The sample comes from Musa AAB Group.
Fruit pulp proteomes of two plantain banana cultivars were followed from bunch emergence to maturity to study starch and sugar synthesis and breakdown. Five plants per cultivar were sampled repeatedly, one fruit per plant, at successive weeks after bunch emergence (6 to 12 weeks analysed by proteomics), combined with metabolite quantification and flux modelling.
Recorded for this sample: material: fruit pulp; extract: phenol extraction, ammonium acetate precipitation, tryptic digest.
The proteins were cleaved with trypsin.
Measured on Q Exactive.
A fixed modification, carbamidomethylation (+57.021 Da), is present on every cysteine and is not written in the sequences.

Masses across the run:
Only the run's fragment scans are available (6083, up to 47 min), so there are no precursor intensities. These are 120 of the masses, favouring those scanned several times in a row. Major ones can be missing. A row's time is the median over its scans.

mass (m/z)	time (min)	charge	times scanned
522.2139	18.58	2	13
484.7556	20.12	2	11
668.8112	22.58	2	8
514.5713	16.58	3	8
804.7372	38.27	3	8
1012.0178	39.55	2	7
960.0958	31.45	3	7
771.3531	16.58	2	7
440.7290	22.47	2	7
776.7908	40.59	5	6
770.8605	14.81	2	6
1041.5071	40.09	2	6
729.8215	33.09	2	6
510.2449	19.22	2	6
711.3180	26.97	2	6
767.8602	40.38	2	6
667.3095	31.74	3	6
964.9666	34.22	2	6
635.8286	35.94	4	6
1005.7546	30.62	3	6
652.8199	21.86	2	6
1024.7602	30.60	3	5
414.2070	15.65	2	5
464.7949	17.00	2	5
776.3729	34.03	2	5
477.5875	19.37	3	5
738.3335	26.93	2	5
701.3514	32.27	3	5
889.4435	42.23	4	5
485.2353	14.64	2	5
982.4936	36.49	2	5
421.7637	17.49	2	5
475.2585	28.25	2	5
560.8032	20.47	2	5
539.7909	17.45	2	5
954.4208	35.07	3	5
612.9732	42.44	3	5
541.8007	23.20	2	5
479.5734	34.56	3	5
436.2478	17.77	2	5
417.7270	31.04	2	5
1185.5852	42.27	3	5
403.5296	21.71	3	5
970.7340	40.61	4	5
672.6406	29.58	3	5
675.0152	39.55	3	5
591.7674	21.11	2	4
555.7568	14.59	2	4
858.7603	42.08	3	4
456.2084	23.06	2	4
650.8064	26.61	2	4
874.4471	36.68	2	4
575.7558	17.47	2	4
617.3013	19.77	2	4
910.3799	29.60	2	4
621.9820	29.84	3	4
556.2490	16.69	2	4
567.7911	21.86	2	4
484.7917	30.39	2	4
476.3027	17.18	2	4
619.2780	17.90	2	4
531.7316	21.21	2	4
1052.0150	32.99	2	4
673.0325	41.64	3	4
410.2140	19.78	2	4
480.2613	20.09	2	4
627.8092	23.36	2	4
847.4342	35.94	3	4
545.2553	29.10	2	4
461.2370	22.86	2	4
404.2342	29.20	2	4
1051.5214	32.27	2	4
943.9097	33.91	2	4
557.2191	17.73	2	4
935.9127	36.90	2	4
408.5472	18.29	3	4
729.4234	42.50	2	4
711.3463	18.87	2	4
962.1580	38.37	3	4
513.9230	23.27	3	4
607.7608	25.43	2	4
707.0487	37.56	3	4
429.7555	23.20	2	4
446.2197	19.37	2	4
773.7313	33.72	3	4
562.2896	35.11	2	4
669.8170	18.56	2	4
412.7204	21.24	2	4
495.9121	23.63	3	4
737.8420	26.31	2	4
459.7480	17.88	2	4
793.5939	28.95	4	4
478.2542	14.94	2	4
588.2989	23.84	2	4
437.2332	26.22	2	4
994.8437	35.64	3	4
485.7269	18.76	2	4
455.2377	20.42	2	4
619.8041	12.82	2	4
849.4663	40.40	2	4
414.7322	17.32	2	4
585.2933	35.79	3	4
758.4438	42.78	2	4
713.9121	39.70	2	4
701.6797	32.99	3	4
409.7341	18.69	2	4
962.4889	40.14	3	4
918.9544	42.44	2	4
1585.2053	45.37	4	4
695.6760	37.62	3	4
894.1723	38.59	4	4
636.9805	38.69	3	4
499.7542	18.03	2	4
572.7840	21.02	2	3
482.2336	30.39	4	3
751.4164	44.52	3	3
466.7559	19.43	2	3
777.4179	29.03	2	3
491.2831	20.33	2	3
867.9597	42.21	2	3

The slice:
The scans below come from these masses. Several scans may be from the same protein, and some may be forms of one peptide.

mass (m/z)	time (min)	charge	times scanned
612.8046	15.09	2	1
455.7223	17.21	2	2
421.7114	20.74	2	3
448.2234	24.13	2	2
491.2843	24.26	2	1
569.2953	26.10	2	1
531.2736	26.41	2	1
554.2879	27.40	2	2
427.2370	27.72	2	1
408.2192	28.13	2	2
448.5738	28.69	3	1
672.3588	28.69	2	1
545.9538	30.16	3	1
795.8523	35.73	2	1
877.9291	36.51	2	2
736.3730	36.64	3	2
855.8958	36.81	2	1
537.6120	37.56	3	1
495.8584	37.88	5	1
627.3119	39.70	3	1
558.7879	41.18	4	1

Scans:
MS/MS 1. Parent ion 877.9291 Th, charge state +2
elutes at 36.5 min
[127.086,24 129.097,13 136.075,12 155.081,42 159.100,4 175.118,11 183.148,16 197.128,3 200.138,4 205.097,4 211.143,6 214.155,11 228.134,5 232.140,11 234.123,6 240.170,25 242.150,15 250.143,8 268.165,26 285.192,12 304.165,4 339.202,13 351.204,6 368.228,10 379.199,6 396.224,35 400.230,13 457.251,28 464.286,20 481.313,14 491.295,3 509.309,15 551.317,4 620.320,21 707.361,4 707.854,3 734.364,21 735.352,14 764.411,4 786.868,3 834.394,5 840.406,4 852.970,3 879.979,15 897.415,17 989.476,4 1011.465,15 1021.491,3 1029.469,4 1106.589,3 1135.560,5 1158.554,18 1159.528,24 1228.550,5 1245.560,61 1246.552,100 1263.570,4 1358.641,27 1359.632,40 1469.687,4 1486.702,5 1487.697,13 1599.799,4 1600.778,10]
Labelled peaks: none made
Proposed peptide: unknown

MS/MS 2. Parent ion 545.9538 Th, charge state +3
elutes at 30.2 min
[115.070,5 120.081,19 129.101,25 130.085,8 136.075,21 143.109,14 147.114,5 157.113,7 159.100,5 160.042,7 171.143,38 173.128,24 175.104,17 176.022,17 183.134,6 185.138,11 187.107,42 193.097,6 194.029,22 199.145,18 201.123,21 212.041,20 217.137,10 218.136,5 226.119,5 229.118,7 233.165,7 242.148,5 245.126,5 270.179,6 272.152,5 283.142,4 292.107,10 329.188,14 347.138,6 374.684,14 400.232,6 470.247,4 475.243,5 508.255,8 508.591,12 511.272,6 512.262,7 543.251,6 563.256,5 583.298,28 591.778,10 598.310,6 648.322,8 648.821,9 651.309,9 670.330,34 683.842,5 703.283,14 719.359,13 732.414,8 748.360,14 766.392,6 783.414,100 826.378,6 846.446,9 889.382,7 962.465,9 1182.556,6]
Labelled peaks:
136.075 immonium Y
120.081 immonium F
199.145 b2
329.188 y3
719.359 y14^2
591.778 y11^2
962.465 y9
648.821 y12^2 isotope
732.414 y7
648.322 y12^2
400.232 y4
1182.556 y11
270.179 b3
683.842 y13^2
Proposed peptide: VVAALGYDDGKFAPGR
Reliability: near certain, 99%
Close rivals: nothing close
Protein: (wild Malaysian banana) hypothetical protein (GSMUA_187950.1, A0A8D7FDR5, Musa acuminata)

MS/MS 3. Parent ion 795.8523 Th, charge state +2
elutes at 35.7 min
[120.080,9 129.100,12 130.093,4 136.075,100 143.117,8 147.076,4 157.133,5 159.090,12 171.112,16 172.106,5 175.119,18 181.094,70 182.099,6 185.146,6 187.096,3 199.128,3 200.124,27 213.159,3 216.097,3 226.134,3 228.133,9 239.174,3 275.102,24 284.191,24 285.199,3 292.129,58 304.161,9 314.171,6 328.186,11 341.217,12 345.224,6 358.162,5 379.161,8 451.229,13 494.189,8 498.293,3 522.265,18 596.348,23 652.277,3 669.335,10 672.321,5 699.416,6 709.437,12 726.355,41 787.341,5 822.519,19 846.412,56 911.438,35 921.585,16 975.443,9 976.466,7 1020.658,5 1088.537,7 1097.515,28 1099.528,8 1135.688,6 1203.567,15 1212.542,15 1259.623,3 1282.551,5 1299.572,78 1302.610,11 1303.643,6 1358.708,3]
Labelled peaks:
136.075 immonium Y
1299.572 y11
292.129 b2
726.355 y6
911.438 y8
1097.515 y9
275.102 b2-NH3
175.119 y1
522.265 y4
1212.542 y10
451.229 y3
159.090 immonium W
669.335 y5
120.080 immonium F
304.161 y2
379.161 b3
494.189 b4
787.341 precursor-NH3^2
1282.551 y11-NH3
216.097 int(QS)
Proposed peptide: YQSDWNAGFAFER
Reliability: near certain, 99%
Close rivals: nothing close
Protein: (wild Malaysian banana) hypothetical protein (GSMUA_187950.1, A0A8D7FDR5, Musa acuminata)

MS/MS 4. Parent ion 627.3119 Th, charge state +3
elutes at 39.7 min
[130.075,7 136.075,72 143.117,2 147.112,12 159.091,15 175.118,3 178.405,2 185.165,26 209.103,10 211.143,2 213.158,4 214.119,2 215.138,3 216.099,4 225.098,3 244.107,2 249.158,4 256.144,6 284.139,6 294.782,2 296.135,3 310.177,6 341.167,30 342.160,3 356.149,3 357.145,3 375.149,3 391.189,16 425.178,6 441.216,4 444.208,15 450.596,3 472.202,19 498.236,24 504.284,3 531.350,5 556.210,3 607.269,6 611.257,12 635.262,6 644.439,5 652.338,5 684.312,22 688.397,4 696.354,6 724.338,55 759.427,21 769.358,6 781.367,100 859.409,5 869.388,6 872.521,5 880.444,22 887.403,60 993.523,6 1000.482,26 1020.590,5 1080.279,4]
Labelled peaks:
781.367 y6
136.075 immonium Y
887.403 b7
724.338 b6
1000.482 b8
185.165 int(IV-CO)
498.236 y4
684.312 y5
880.444 y7
472.202 int(PWGM)
391.189 y6^2
444.208 b7^2
159.091 immonium W
611.257 b5
147.112 y1
209.103 b2
635.262 int(PWGMY)
256.144 int(PW-CO)
425.178 b4
869.388 b7-H2O
993.523 y8
284.139 int(PW)
310.177 y2
859.409 a7
441.216 y3
213.158 int(IV)
375.149 int(WGM)
225.098 int(HS)
296.135 b3
244.107 int(WG)
Proposed peptide: AHSEWLYIVPWGMYK
Reliability: near certain, 99%
Close rivals: nothing close
Protein: (wild Malaysian banana) hypothetical protein (GSMUA_187950.1, A0A8D7FDR5, Musa acuminata)

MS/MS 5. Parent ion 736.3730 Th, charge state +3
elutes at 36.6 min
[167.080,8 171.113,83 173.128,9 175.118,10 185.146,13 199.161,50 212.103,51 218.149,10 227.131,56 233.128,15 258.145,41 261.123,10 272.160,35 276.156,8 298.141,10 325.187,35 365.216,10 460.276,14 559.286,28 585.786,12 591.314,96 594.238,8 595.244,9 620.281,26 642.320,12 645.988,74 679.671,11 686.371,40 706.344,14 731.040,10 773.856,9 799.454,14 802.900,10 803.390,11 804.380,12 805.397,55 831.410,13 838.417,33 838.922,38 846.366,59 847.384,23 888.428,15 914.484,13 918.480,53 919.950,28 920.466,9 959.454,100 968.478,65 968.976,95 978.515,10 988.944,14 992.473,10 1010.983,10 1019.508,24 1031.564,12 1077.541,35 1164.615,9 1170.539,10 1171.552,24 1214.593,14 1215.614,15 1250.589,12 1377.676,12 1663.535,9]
Labelled peaks:
968.976 y16^2 isotope
171.113 b2
645.988 y16^3
968.478 y16^2
258.145 y2-H2O
686.371 y6
838.922 y14^2 isotope
272.160 b3
1077.541 y9
838.417 y14^2
559.286 int(PYANL)
919.950 y15^2
460.276 y4
799.454 y7
1214.593 y10
914.484 y8
1377.676 y11
679.671 y17^3
802.900 y13^2
298.141 int(PEA)
276.156 y2
Proposed peptide: GITPYANLYHYDLPEALEK
Reliability: near certain, 99%
Close rivals: nothing close
Protein: (wild Malaysian banana) hypothetical protein (GSMUA_187950.1, A0A8D7FDR5, Musa acuminata)

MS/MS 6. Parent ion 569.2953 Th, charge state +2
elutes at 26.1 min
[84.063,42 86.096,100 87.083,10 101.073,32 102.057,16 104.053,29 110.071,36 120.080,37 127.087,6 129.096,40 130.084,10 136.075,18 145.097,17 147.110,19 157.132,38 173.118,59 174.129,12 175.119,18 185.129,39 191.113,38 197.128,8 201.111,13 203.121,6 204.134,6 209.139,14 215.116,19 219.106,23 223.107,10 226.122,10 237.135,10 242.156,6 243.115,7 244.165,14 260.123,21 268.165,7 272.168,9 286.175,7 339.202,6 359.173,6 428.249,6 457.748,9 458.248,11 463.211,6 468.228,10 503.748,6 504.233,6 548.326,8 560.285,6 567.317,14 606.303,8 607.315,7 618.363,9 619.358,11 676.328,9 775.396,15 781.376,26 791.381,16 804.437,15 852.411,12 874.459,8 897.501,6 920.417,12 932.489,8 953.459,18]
Labelled peaks:
86.096 immonium L/I
185.129 b2
157.132 a2
104.053 immonium M
781.376 y7
260.123 int(TAS)
147.110 y1
953.459 y9
852.411 y8
130.084 y1-NH3
468.228 y9-H2O^2
676.328 y6-H2O
286.175 b3
607.315 y5
268.165 b3-H2O
503.748 y10-H2O^2
504.233 y10-NH3^2
339.202 b4-H2O
560.285 precursor-H2O^2
Proposed peptide: LATASSDMTIK
Reliability: near certain, 99%
Close rivals: nothing close
Protein: (wild Malaysian banana) hypothetical protein (GSMUA_299660.1, A0A804HUM8, Musa acuminata)

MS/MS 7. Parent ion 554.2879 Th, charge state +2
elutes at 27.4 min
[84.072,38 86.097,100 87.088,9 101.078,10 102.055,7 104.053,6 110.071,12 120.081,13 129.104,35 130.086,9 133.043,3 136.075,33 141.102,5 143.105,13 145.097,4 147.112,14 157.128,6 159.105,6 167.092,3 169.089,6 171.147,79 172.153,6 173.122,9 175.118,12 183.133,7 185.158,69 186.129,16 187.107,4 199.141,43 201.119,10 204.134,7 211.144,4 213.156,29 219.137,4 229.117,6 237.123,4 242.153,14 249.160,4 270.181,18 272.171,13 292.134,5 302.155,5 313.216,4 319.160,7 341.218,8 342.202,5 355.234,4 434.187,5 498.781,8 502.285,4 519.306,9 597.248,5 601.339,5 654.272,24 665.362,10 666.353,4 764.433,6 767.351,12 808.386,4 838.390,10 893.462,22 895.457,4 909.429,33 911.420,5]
Relative to scan 2, this peptide measures about 528.28 Da lighter. The peaks in common include scan 2's b2 and b3. Moved by the same mass: that scan's y7 to 204.134 (y2 here), y9 to 434.187 (y4 here), y11 to 654.272 (y6 here).
Labelled peaks:
86.097 immonium L/I
171.147 a2
199.141 b2
909.429 y9
136.075 immonium Y
654.272 y6
270.181 b3
147.112 y1
767.351 y7
838.390 y8
130.086 y1-NH3
341.218 b4
204.134 y2
319.160 y3
434.187 y4
597.248 y5
355.234 int(VAAL)
187.107 y2-NH3
Proposed peptide: VVAALGYDDGK
Reliability: near certain, 99%
Close rivals: nothing close
Protein: (wild Malaysian banana) hypothetical protein (GSMUA_187950.1, A0A8D7FDR5, Musa acuminata)

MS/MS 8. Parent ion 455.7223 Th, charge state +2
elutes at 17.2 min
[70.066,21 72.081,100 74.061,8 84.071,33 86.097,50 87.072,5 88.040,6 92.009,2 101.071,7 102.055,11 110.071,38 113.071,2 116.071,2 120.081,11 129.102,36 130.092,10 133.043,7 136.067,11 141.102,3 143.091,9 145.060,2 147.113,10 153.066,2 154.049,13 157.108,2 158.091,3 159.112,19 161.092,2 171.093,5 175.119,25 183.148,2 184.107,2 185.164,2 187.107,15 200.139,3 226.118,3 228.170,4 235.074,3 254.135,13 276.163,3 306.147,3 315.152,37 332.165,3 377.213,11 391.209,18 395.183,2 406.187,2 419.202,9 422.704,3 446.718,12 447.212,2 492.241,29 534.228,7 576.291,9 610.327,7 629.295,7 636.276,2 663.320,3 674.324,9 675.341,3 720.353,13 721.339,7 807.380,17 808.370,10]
Labelled peaks:
86.097 immonium L/I
110.071 immonium H
315.152 y5^2
492.241 y4
175.119 y1
391.209 a4
446.718 precursor-H2O^2
377.213 y3
419.202 b4
74.061 immonium T
101.071 immonium Q
534.228 b5
629.295 y5
88.040 immonium D
158.091 y1-NH3
306.147 y5-H2O^2
276.163 y2
447.212 precursor-NH3^2
157.108 y1-H2O
Proposed peptide: [-17.0265]-QGLHDTTR
Reliability: near certain, 99%
Close rivals: nothing close
Protein: (wild Malaysian banana) hypothetical protein (GSMUA_187950.1, A0A8D7FDR5, Musa acuminata)

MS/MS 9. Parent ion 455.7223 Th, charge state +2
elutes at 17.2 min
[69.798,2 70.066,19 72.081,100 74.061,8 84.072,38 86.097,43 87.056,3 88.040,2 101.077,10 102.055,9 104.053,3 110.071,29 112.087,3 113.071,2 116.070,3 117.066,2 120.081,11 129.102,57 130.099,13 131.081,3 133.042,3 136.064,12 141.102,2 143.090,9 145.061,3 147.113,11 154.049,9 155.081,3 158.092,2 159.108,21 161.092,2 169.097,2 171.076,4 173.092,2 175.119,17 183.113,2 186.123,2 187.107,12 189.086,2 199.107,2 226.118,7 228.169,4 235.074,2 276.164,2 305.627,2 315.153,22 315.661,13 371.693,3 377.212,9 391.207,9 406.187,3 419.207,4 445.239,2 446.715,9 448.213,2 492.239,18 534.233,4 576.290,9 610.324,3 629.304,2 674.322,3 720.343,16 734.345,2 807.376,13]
Same precursor as scan 8 and at about the same time. Recurring here: scan 8's b4, b5, y1, y2, y3, y4, y5 and y5^2.
Labelled peaks:
86.097 immonium L/I
110.071 immonium H
315.153 y5^2
492.239 y4
175.119 y1
391.207 y7-H2O^2
446.715 precursor-H2O^2
377.212 y3
74.061 immonium T
419.207 b4
534.233 b5
371.693 y6^2
112.087 immonium R-NH3
629.304 y5
158.092 y1-NH3
276.164 y2
88.040 immonium D
Proposed peptide: [-17.0265]-QGLHDTTR
Reliability: near certain, 99%
Close rivals: nothing close
Protein: (wild Malaysian banana) hypothetical protein (GSMUA_187950.1, A0A8D7FDR5, Musa acuminata)

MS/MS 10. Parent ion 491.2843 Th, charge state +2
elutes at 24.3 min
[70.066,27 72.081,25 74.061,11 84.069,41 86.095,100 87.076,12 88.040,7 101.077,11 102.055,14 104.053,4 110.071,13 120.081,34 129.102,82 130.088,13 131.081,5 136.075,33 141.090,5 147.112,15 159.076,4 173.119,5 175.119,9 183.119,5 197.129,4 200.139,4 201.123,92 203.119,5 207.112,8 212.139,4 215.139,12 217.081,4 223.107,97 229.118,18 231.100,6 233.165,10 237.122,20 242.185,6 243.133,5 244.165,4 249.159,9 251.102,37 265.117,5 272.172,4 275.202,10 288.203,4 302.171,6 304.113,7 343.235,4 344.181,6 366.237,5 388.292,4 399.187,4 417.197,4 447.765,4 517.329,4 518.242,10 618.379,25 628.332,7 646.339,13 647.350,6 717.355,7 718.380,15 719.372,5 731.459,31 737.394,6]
Labelled peaks:
86.095 immonium L/I
223.107 a2
129.102 y1-H2O
251.102 b2
136.075 immonium Y
731.459 y6
618.379 y5
147.112 y1
102.055 immonium E
130.088 y1-NH3
74.061 immonium T
275.202 y2
344.181 int(ITE)
366.237 y6^2
517.329 y4
388.292 y3
447.765 y7^2
Proposed peptide: SYITELKK
Reliability: near certain, 99%
Close rivals: nothing close
Protein: (wild Malaysian banana) hypothetical protein (GSMUA_187950.1, A0A8D7FDR5, Musa acuminata)

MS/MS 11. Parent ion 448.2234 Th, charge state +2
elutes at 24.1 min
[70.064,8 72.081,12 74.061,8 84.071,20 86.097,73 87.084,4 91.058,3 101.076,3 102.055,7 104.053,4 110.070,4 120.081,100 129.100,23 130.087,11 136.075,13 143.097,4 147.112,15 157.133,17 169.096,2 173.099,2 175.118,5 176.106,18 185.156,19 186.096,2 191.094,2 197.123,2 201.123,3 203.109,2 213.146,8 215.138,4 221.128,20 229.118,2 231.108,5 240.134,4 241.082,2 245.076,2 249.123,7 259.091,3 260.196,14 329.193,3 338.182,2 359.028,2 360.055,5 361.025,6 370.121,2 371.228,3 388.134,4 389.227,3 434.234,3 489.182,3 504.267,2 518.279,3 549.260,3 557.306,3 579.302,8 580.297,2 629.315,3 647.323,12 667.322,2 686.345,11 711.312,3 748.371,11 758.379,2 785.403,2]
Labelled peaks:
120.081 immonium F
86.097 immonium L/I
221.128 a2
147.112 y1
260.196 y2
647.323 y5
748.371 y6
130.087 y1-NH3
74.061 immonium T
102.055 immonium E
249.123 b2
388.134 int(EEE)
518.279 y4
489.182 int(TEEE)
371.228 y3-H2O
629.315 y5-H2O
259.091 int(EE)
370.121 int(EEE-H2O)
241.082 int(EE-H2O)
Proposed peptide: FTEEEIK
Reliability: near certain, 98%
Close rivals: nothing close
Protein: (wild Malaysian banana) hypothetical protein (GSMUA_187950.1, A0A8D7FDR5, Musa acuminata)

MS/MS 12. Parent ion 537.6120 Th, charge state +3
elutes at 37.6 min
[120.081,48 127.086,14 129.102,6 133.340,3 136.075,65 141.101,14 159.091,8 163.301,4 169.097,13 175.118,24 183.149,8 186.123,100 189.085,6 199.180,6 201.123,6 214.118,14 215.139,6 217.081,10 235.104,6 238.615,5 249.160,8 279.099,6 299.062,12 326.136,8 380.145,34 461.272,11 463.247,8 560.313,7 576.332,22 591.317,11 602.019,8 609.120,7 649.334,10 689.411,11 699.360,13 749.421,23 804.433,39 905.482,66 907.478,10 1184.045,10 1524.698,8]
Labelled peaks:
186.123 a2
905.482 y7
136.075 immonium Y
804.433 y6
380.145 int(TDY)
175.118 y1
576.332 y4
214.118 b2
699.360 y11^2
689.411 y5
591.317 y9^2
217.081 int(TD)
463.247 y3
279.099 int(DY)
215.139 int(IT)
201.123 int(VT)
189.085 int(TD-CO)
Proposed peptide: NVTDYITDIICKR
Reliability: near certain, 99%
Close rivals: nothing close
Protein: Pyrophosphate--fructose 6-phosphate 1-phosphotransferase subunit beta (PFP-BETA, A0A804JR85, Musa acuminata)

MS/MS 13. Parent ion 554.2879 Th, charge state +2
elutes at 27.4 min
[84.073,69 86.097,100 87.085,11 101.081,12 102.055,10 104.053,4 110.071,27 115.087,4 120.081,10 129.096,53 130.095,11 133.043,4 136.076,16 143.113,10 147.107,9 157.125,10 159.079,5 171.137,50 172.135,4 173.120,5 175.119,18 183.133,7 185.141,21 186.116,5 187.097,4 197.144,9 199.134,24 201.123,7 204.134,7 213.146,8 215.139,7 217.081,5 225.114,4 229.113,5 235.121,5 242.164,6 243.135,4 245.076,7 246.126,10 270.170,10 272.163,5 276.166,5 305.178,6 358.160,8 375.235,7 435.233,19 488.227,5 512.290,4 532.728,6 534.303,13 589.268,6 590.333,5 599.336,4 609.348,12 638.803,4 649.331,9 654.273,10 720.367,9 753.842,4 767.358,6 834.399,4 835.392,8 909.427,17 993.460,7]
The same precursor as scan 7 and at about the same time. The peaks in common include that scan's y2, y6, y7 and y9.
Labelled peaks:
86.097 immonium L/I
909.427 y9
136.076 immonium Y
654.273 y6
204.134 y2
767.358 y7
Proposed peptide: VVAALGYDDGK
Reliability: very likely, 90%
Close rivals: nothing close
Protein: (wild Malaysian banana) hypothetical protein (GSMUA_187950.1, A0A8D7FDR5, Musa acuminata)

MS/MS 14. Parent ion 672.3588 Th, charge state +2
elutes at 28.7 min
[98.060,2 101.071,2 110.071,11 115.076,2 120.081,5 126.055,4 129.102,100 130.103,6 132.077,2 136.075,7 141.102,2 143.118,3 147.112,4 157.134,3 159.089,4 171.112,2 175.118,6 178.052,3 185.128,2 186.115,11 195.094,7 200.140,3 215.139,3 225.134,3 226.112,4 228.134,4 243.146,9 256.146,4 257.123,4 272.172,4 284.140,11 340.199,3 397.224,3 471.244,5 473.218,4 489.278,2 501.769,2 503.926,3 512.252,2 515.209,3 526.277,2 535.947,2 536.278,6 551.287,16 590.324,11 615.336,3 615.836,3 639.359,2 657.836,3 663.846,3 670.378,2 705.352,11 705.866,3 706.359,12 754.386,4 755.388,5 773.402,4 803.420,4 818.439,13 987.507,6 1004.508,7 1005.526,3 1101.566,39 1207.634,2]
Labelled peaks:
1101.566 y10
551.287 y10^2
818.439 y8
705.352 y7
590.324 y6
243.146 b3
1004.508 y9
175.118 y1
159.089 immonium W
228.134 int(GGL)
754.386 b7
340.199 b4
615.836 y11^2 isotope
615.336 y11^2
663.846 precursor-NH3^2
397.224 int(PWL)
225.134 b3-H2O
512.252 int(PWLD)
489.278 y5
526.277 b5
639.359 b6
Proposed peptide: GGKPWLDTGGLSR
Reliability: near certain, 99%
Close rivals: nothing close
Protein: (wild Malaysian banana) hypothetical protein (GSMUA_187950.1, A0A8D7FDR5, Musa acuminata)

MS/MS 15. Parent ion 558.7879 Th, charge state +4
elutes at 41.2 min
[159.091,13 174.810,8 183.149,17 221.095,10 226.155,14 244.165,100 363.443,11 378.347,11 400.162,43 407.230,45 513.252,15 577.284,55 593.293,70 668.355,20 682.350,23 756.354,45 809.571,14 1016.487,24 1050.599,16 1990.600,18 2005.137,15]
Labelled peaks:
244.165 y2
593.293 y5
577.284 b9^2
407.230 y3
756.354 b6
400.162 b3
1016.487 b8
682.350 b11^2
513.252 b4
226.155 y2-H2O
159.091 immonium W
221.095 int(YG)
Proposed peptide: DFHLGWFLHPIIYGEYPK
Reliability: near certain, 99%
Close rivals: nothing close
Protein: (wild Malaysian banana) hypothetical protein (GSMUA_187950.1, A0A8D7FDR5, Musa acuminata)

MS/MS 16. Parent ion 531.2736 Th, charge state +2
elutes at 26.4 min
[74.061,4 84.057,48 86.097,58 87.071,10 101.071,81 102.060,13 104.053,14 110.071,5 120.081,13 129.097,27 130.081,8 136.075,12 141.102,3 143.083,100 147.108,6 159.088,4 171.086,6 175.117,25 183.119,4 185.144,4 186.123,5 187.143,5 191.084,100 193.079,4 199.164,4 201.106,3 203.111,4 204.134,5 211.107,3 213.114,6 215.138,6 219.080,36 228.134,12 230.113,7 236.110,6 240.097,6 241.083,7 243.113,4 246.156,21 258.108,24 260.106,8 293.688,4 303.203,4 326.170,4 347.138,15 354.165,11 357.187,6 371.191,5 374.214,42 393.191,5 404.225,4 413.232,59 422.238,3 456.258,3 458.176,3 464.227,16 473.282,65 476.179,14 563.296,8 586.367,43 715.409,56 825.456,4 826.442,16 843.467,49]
Labelled peaks:
191.084 a2
101.071 immonium Q
473.282 y4
413.232 y7-H2O^2
86.097 immonium L/I
715.409 y6
843.467 y7
586.367 y5
374.214 y3
219.080 b2
175.117 y1
258.108 int(QE)
246.156 y2
826.442 y7-NH3
347.138 b3
476.179 b4
104.053 immonium M
228.134 int(VQ)
260.106 int(MQ)
230.113 int(QE-CO)
240.097 int(QE-H2O)
357.187 y3-NH3
371.191 int(QEI)
293.688 y5^2
825.456 y7-H2O
456.258 y4-NH3
422.238 y7^2
Proposed peptide: SMQEIVQAR
Reliability: near certain, 99%
Close rivals: nothing close
Protein: (wild Malaysian banana) hypothetical protein (GSMUA_187950.1, A0A8D7FDR5, Musa acuminata)

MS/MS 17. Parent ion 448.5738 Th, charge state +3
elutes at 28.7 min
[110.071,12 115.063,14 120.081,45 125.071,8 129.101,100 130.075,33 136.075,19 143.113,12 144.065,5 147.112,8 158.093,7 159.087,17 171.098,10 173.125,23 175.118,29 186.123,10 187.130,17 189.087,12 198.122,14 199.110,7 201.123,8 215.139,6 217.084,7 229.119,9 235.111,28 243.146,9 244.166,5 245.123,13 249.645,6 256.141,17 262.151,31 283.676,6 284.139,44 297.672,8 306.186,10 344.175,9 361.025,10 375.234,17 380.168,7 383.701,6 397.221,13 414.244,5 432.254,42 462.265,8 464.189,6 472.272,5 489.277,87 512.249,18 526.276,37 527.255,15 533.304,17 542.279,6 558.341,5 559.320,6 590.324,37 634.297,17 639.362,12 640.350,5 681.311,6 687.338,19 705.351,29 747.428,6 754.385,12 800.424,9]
Same neutral mass as scan 14, at another charge and at about the same time. Shared peaks include scan 14's b3, b5, b6, b7, y1, y5, y6 and y7.
Labelled peaks:
489.277 y5
432.254 y4
526.276 b5
590.324 y6
262.151 y2
175.118 y1
705.351 y7
687.338 y7-H2O
512.249 int(PWLD)
375.234 y3
245.123 y2-NH3
397.221 int(PWL)
754.385 b7
639.362 b6
800.424 y8-H2O
243.146 b3
344.175 y7-H2O^2
158.093 y1-NH3
542.279 y10-H2O^2
414.244 y4-H2O
Proposed peptide: GGKPWLDTGGLSR
Reliability: near certain, 99%
Close rivals: nothing close
Protein: (wild Malaysian banana) hypothetical protein (GSMUA_187950.1, A0A8D7FDR5, Musa acuminata)

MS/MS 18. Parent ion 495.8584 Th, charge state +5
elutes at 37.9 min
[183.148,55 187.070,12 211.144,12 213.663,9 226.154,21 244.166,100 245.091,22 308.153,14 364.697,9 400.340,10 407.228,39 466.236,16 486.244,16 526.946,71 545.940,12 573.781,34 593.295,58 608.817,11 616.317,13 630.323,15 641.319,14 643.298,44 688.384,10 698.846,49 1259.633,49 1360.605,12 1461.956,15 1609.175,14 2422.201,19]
Relative to scan 15, this peptide measures about 243.13 Da heavier. Recurring here: scan 15's y2, y3 and y5. Shifted by that mass, divided by the ion's charge: scan 15's b3 to 643.298 (b5 here), b8 to 1259.633 (b10 here), b9^2 to 698.846 (b11^2 here).
Labelled peaks:
244.166 y2
593.295 y5
183.148 int(PI-CO)
1259.633 b10
698.846 b11^2
643.298 b5
407.228 y3
573.781 b9^2
226.154 y2-H2O
466.236 b11^3
630.323 b10^2
187.070 int(GE)
211.144 int(PI)
608.817 y10^2
Proposed peptide: SRDFHLGWFLHPIIYGEYPK
Reliability: very likely, 90%
Close rivals: nothing close
Protein: (wild Malaysian banana) hypothetical protein (GSMUA_187950.1, A0A8D7FDR5, Musa acuminata)

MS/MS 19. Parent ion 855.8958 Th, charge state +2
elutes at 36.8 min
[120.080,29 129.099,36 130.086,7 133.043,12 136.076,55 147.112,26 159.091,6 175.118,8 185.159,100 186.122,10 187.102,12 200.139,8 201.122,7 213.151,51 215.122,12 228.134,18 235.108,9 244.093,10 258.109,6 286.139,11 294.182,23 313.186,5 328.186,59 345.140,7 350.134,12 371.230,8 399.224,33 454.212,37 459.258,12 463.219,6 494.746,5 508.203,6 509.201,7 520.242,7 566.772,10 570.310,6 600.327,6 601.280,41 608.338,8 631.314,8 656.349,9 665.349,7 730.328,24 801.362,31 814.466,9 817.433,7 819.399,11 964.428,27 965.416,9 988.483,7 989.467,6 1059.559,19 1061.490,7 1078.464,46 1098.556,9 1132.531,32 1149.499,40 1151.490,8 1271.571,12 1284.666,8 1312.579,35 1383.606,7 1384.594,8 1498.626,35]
Labelled peaks:
328.186 b3
136.076 immonium Y
1078.464 y8
601.280 y4
1149.499 y9
454.212 y3
1498.626 y12
1312.579 y10
399.224 b4
801.362 y6
120.080 immonium F
964.428 y7
147.112 y1
730.328 y5
294.182 y2
133.043 immonium C(cam)
350.134 int(DAY)
286.139 int(VDA)
235.108 int(AY)
371.230 a4
1383.606 y11
130.086 y1-NH3
Proposed peptide: IVDAYANYAEFCFK
Reliability: near certain, 99%
Close rivals: nothing close
Protein: (wild Malaysian banana) hypothetical protein (GSMUA_187950.1, A0A8D7FDR5, Musa acuminata)

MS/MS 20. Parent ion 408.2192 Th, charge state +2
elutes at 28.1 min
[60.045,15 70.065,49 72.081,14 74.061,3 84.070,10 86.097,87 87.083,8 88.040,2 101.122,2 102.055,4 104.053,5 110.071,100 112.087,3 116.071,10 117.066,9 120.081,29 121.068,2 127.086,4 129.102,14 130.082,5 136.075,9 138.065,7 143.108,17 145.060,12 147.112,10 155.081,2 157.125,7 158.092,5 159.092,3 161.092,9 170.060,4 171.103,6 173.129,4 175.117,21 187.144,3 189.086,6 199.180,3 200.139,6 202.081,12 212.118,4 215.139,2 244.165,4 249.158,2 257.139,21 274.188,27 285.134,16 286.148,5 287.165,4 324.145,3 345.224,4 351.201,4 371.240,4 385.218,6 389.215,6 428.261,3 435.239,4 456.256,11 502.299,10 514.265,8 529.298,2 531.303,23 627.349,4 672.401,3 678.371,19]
Labelled peaks:
86.097 immonium L/I
120.081 immonium F
60.045 a1
129.102 y1-H2O
147.112 y1
136.075 immonium Y
161.092 a2
514.265 y4
189.086 b2
351.201 y3
627.349 y5
74.061 immonium T
Proposed peptide: STLYGFK
Reliability: very likely, 95%
Close rivals: nothing close
Protein: Pyrophosphate--fructose 6-phosphate 1-phosphotransferase subunit beta (PFP-BETA, A0A804JR85, Musa acuminata)

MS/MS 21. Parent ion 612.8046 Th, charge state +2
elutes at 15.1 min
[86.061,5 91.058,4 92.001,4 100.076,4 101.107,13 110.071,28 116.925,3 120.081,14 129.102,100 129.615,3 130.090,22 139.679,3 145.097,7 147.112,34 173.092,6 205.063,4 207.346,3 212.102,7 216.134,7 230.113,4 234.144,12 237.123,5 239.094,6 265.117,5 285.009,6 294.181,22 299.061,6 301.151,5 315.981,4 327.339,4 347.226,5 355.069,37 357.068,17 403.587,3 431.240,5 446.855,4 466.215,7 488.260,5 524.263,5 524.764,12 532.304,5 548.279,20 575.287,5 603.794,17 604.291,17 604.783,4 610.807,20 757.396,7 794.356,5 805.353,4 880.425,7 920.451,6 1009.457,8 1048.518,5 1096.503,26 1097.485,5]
Labelled peaks:
129.102 y1-H2O
147.112 y1
110.071 immonium H
1096.503 y10
294.181 y2
604.291 precursor-NH3^2
603.794 precursor-H2O^2
120.081 immonium F
101.107 a1
466.215 b9^2
216.134 b2
880.425 y8
794.356 b8
431.240 y3
488.260 y4
Proposed peptide: KSEGTYAGHFK
Reliability: near certain, 99%
Close rivals: nothing close
Protein: Pyrophosphate--fructose 6-phosphate 1-phosphotransferase subunit beta (PFP-BETA, A0A804JR85, Musa acuminata)

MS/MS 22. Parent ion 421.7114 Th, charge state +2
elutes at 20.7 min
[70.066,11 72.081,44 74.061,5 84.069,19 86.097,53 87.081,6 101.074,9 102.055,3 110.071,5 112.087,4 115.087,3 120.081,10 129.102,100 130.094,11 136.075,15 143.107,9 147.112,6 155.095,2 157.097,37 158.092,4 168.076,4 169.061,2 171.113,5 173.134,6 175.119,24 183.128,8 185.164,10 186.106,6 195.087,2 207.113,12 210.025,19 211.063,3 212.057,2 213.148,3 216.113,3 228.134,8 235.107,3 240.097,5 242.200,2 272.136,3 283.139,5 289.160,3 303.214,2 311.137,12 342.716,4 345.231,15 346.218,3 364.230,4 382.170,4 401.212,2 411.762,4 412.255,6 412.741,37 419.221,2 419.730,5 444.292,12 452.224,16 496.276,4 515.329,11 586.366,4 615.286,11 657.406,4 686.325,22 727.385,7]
Labelled peaks:
129.102 a2
72.081 immonium V
157.097 b2
175.119 y1
686.325 y5
452.224 y3
136.075 immonium Y
207.113 int(AY-CO)
615.286 y4
228.134 b3
171.113 int(VA)
112.087 immonium R-NH3
158.092 y1-NH3
289.160 y2
235.107 int(AY)
272.136 y2-NH3
Proposed peptide: GVAYYNR
Reliability: near certain, 99%
Close rivals: nothing close
Protein: (wild Malaysian banana) hypothetical protein (GSMUA_187950.1, A0A8D7FDR5, Musa acuminata)

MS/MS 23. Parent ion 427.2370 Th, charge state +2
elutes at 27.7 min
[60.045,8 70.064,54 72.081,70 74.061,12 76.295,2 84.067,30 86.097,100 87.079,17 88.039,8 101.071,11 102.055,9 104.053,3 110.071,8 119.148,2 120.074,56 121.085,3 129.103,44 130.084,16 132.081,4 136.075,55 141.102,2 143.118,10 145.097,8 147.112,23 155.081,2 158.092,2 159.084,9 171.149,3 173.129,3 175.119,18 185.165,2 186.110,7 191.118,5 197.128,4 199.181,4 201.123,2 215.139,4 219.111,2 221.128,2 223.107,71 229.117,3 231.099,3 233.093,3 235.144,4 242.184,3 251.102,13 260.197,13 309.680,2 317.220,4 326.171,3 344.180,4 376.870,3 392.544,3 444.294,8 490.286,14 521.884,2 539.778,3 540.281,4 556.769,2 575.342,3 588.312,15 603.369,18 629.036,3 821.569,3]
Against scan 10, this peptide measures about 128.09 Da lighter. Shared peaks include that scan's b2 and y1. Moved by the same mass: scan 10's y3 to 260.197 (y2 here), y5 to 490.286 (y4 here), y6 to 603.369 (y5 here).
Labelled peaks:
86.097 immonium L/I
223.107 a2
136.075 immonium Y
129.103 y1-H2O
147.112 y1
603.369 y5
130.084 y1-NH3
490.286 y4
260.197 y2
251.102 b2
74.061 immonium T
102.055 immonium E
60.045 a1
215.139 int(IT)
344.180 int(ITE)
197.128 int(IT-H2O)
231.099 int(TE)
326.171 int(ITE-H2O)
242.184 y2-H2O
233.093 b2-H2O
Proposed peptide: SYITELK
Reliability: very likely, 90%
Close rivals: nothing close
Protein: (wild Malaysian banana) hypothetical protein (GSMUA_187950.1, A0A8D7FDR5, Musa acuminata)

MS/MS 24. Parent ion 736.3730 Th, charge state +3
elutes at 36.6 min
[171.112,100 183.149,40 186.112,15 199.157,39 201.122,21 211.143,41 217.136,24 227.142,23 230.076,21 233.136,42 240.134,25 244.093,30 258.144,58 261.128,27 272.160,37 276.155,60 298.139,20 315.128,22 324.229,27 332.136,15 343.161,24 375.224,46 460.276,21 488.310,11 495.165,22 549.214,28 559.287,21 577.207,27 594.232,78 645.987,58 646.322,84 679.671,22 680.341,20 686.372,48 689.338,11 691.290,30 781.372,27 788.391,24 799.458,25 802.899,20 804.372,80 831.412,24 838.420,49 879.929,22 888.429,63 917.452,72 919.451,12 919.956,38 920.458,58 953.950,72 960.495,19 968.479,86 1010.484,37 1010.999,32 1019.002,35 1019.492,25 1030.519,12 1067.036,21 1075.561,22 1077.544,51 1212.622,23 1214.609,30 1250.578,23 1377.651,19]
The same precursor as scan 5 and at about the same time. The peaks in common include scan 5's y10, y11, y13^2, y14^2, y15^2, y16^2, y16^3 and y17^3.
Labelled peaks:
171.112 b2
968.479 y16^2
646.322 y16^3 isotope
276.155 y2
645.987 y16^3
258.144 y2-H2O
920.458 y15^2 isotope
1077.544 y9
838.420 y14^2
686.372 y6
919.956 y15^2
272.160 b3
1010.484 y17-NH3^2
1019.002 y17^2
1214.609 y10
799.458 y7
679.671 y17^3
559.287 int(PYANL)
460.276 y4
1067.036 y18-NH3^2
298.139 int(PEA)
802.899 y13^2
1377.651 y11
689.338 y11^2
Proposed peptide: GITPYANLYHYDLPEALEK
Reliability: near certain, 99%
Close rivals: nothing close
Protein: (wild Malaysian banana) hypothetical protein (GSMUA_187950.1, A0A8D7FDR5, Musa acuminata)

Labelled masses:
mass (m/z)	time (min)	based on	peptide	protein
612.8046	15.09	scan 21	KSEGTYAGHFK	PFP-BETA
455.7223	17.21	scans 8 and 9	[-17.0265]-QGLHDTTR	(wild Malaysian banana) hypothetical protein (A0A8D7FDR5)
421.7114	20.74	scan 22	GVAYYNR	(wild Malaysian banana) hypothetical protein (A0A8D7FDR5)
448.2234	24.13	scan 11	FTEEEIK	(wild Malaysian banana) hypothetical protein (A0A8D7FDR5)
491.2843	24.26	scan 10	SYITELKK	(wild Malaysian banana) hypothetical protein (A0A8D7FDR5)
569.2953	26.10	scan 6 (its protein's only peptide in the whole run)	LATASSDMTIK	(wild Malaysian banana) hypothetical protein (A0A804HUM8) (rests on one peptide)
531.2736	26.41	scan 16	SMQEIVQAR	(wild Malaysian banana) hypothetical protein (A0A8D7FDR5)
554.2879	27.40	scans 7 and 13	VVAALGYDDGK	(wild Malaysian banana) hypothetical protein (A0A8D7FDR5)
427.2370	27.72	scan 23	SYITELK	(wild Malaysian banana) hypothetical protein (A0A8D7FDR5)
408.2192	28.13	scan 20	STLYGFK	PFP-BETA
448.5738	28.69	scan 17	GGKPWLDTGGLSR	(wild Malaysian banana) hypothetical protein (A0A8D7FDR5)
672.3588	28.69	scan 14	GGKPWLDTGGLSR	(wild Malaysian banana) hypothetical protein (A0A8D7FDR5)
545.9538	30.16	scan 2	VVAALGYDDGKFAPGR	(wild Malaysian banana) hypothetical protein (A0A8D7FDR5)
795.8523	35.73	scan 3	YQSDWNAGFAFER	(wild Malaysian banana) hypothetical protein (A0A8D7FDR5)
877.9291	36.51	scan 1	not assigned	-
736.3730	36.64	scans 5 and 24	GITPYANLYHYDLPEALEK	(wild Malaysian banana) hypothetical protein (A0A8D7FDR5)
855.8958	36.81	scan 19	IVDAYANYAEFCFK	(wild Malaysian banana) hypothetical protein (A0A8D7FDR5)
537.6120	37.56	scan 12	NVTDYITDIICKR	PFP-BETA
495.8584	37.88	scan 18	SRDFHLGWFLHPIIYGEYPK	(wild Malaysian banana) hypothetical protein (A0A8D7FDR5)
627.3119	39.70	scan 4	AHSEWLYIVPWGMYK	(wild Malaysian banana) hypothetical protein (A0A8D7FDR5)
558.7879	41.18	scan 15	DFHLGWFLHPIIYGEYPK	(wild Malaysian banana) hypothetical protein (A0A8D7FDR5)

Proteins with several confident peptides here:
- Scans 2, 3, 4, 5, 7, 8, 9, 10, 11, 13, 14, 15, 16, 17, 18, 19, 22, 23 and 24: 15 peptides of (wild Malaysian banana) hypothetical protein (GSMUA_187950.1, A0A8D7FDR5, Musa acuminata). These scans cover residues 31-43, 138-144, 153-171, 181-194, 211-226, 294-322, 326-332, 365-377, 386-400, 431-438 and 444-451 of its 512 residues.
- Scans 12, 20 and 21: 3 peptides of Pyrophosphate--fructose 6-phosphate 1-phosphotransferase subunit beta (PFP-BETA, A0A804JR85, Musa acuminata). These scans cover residues 125-131, 306-318 and 419-429 of its 564 residues.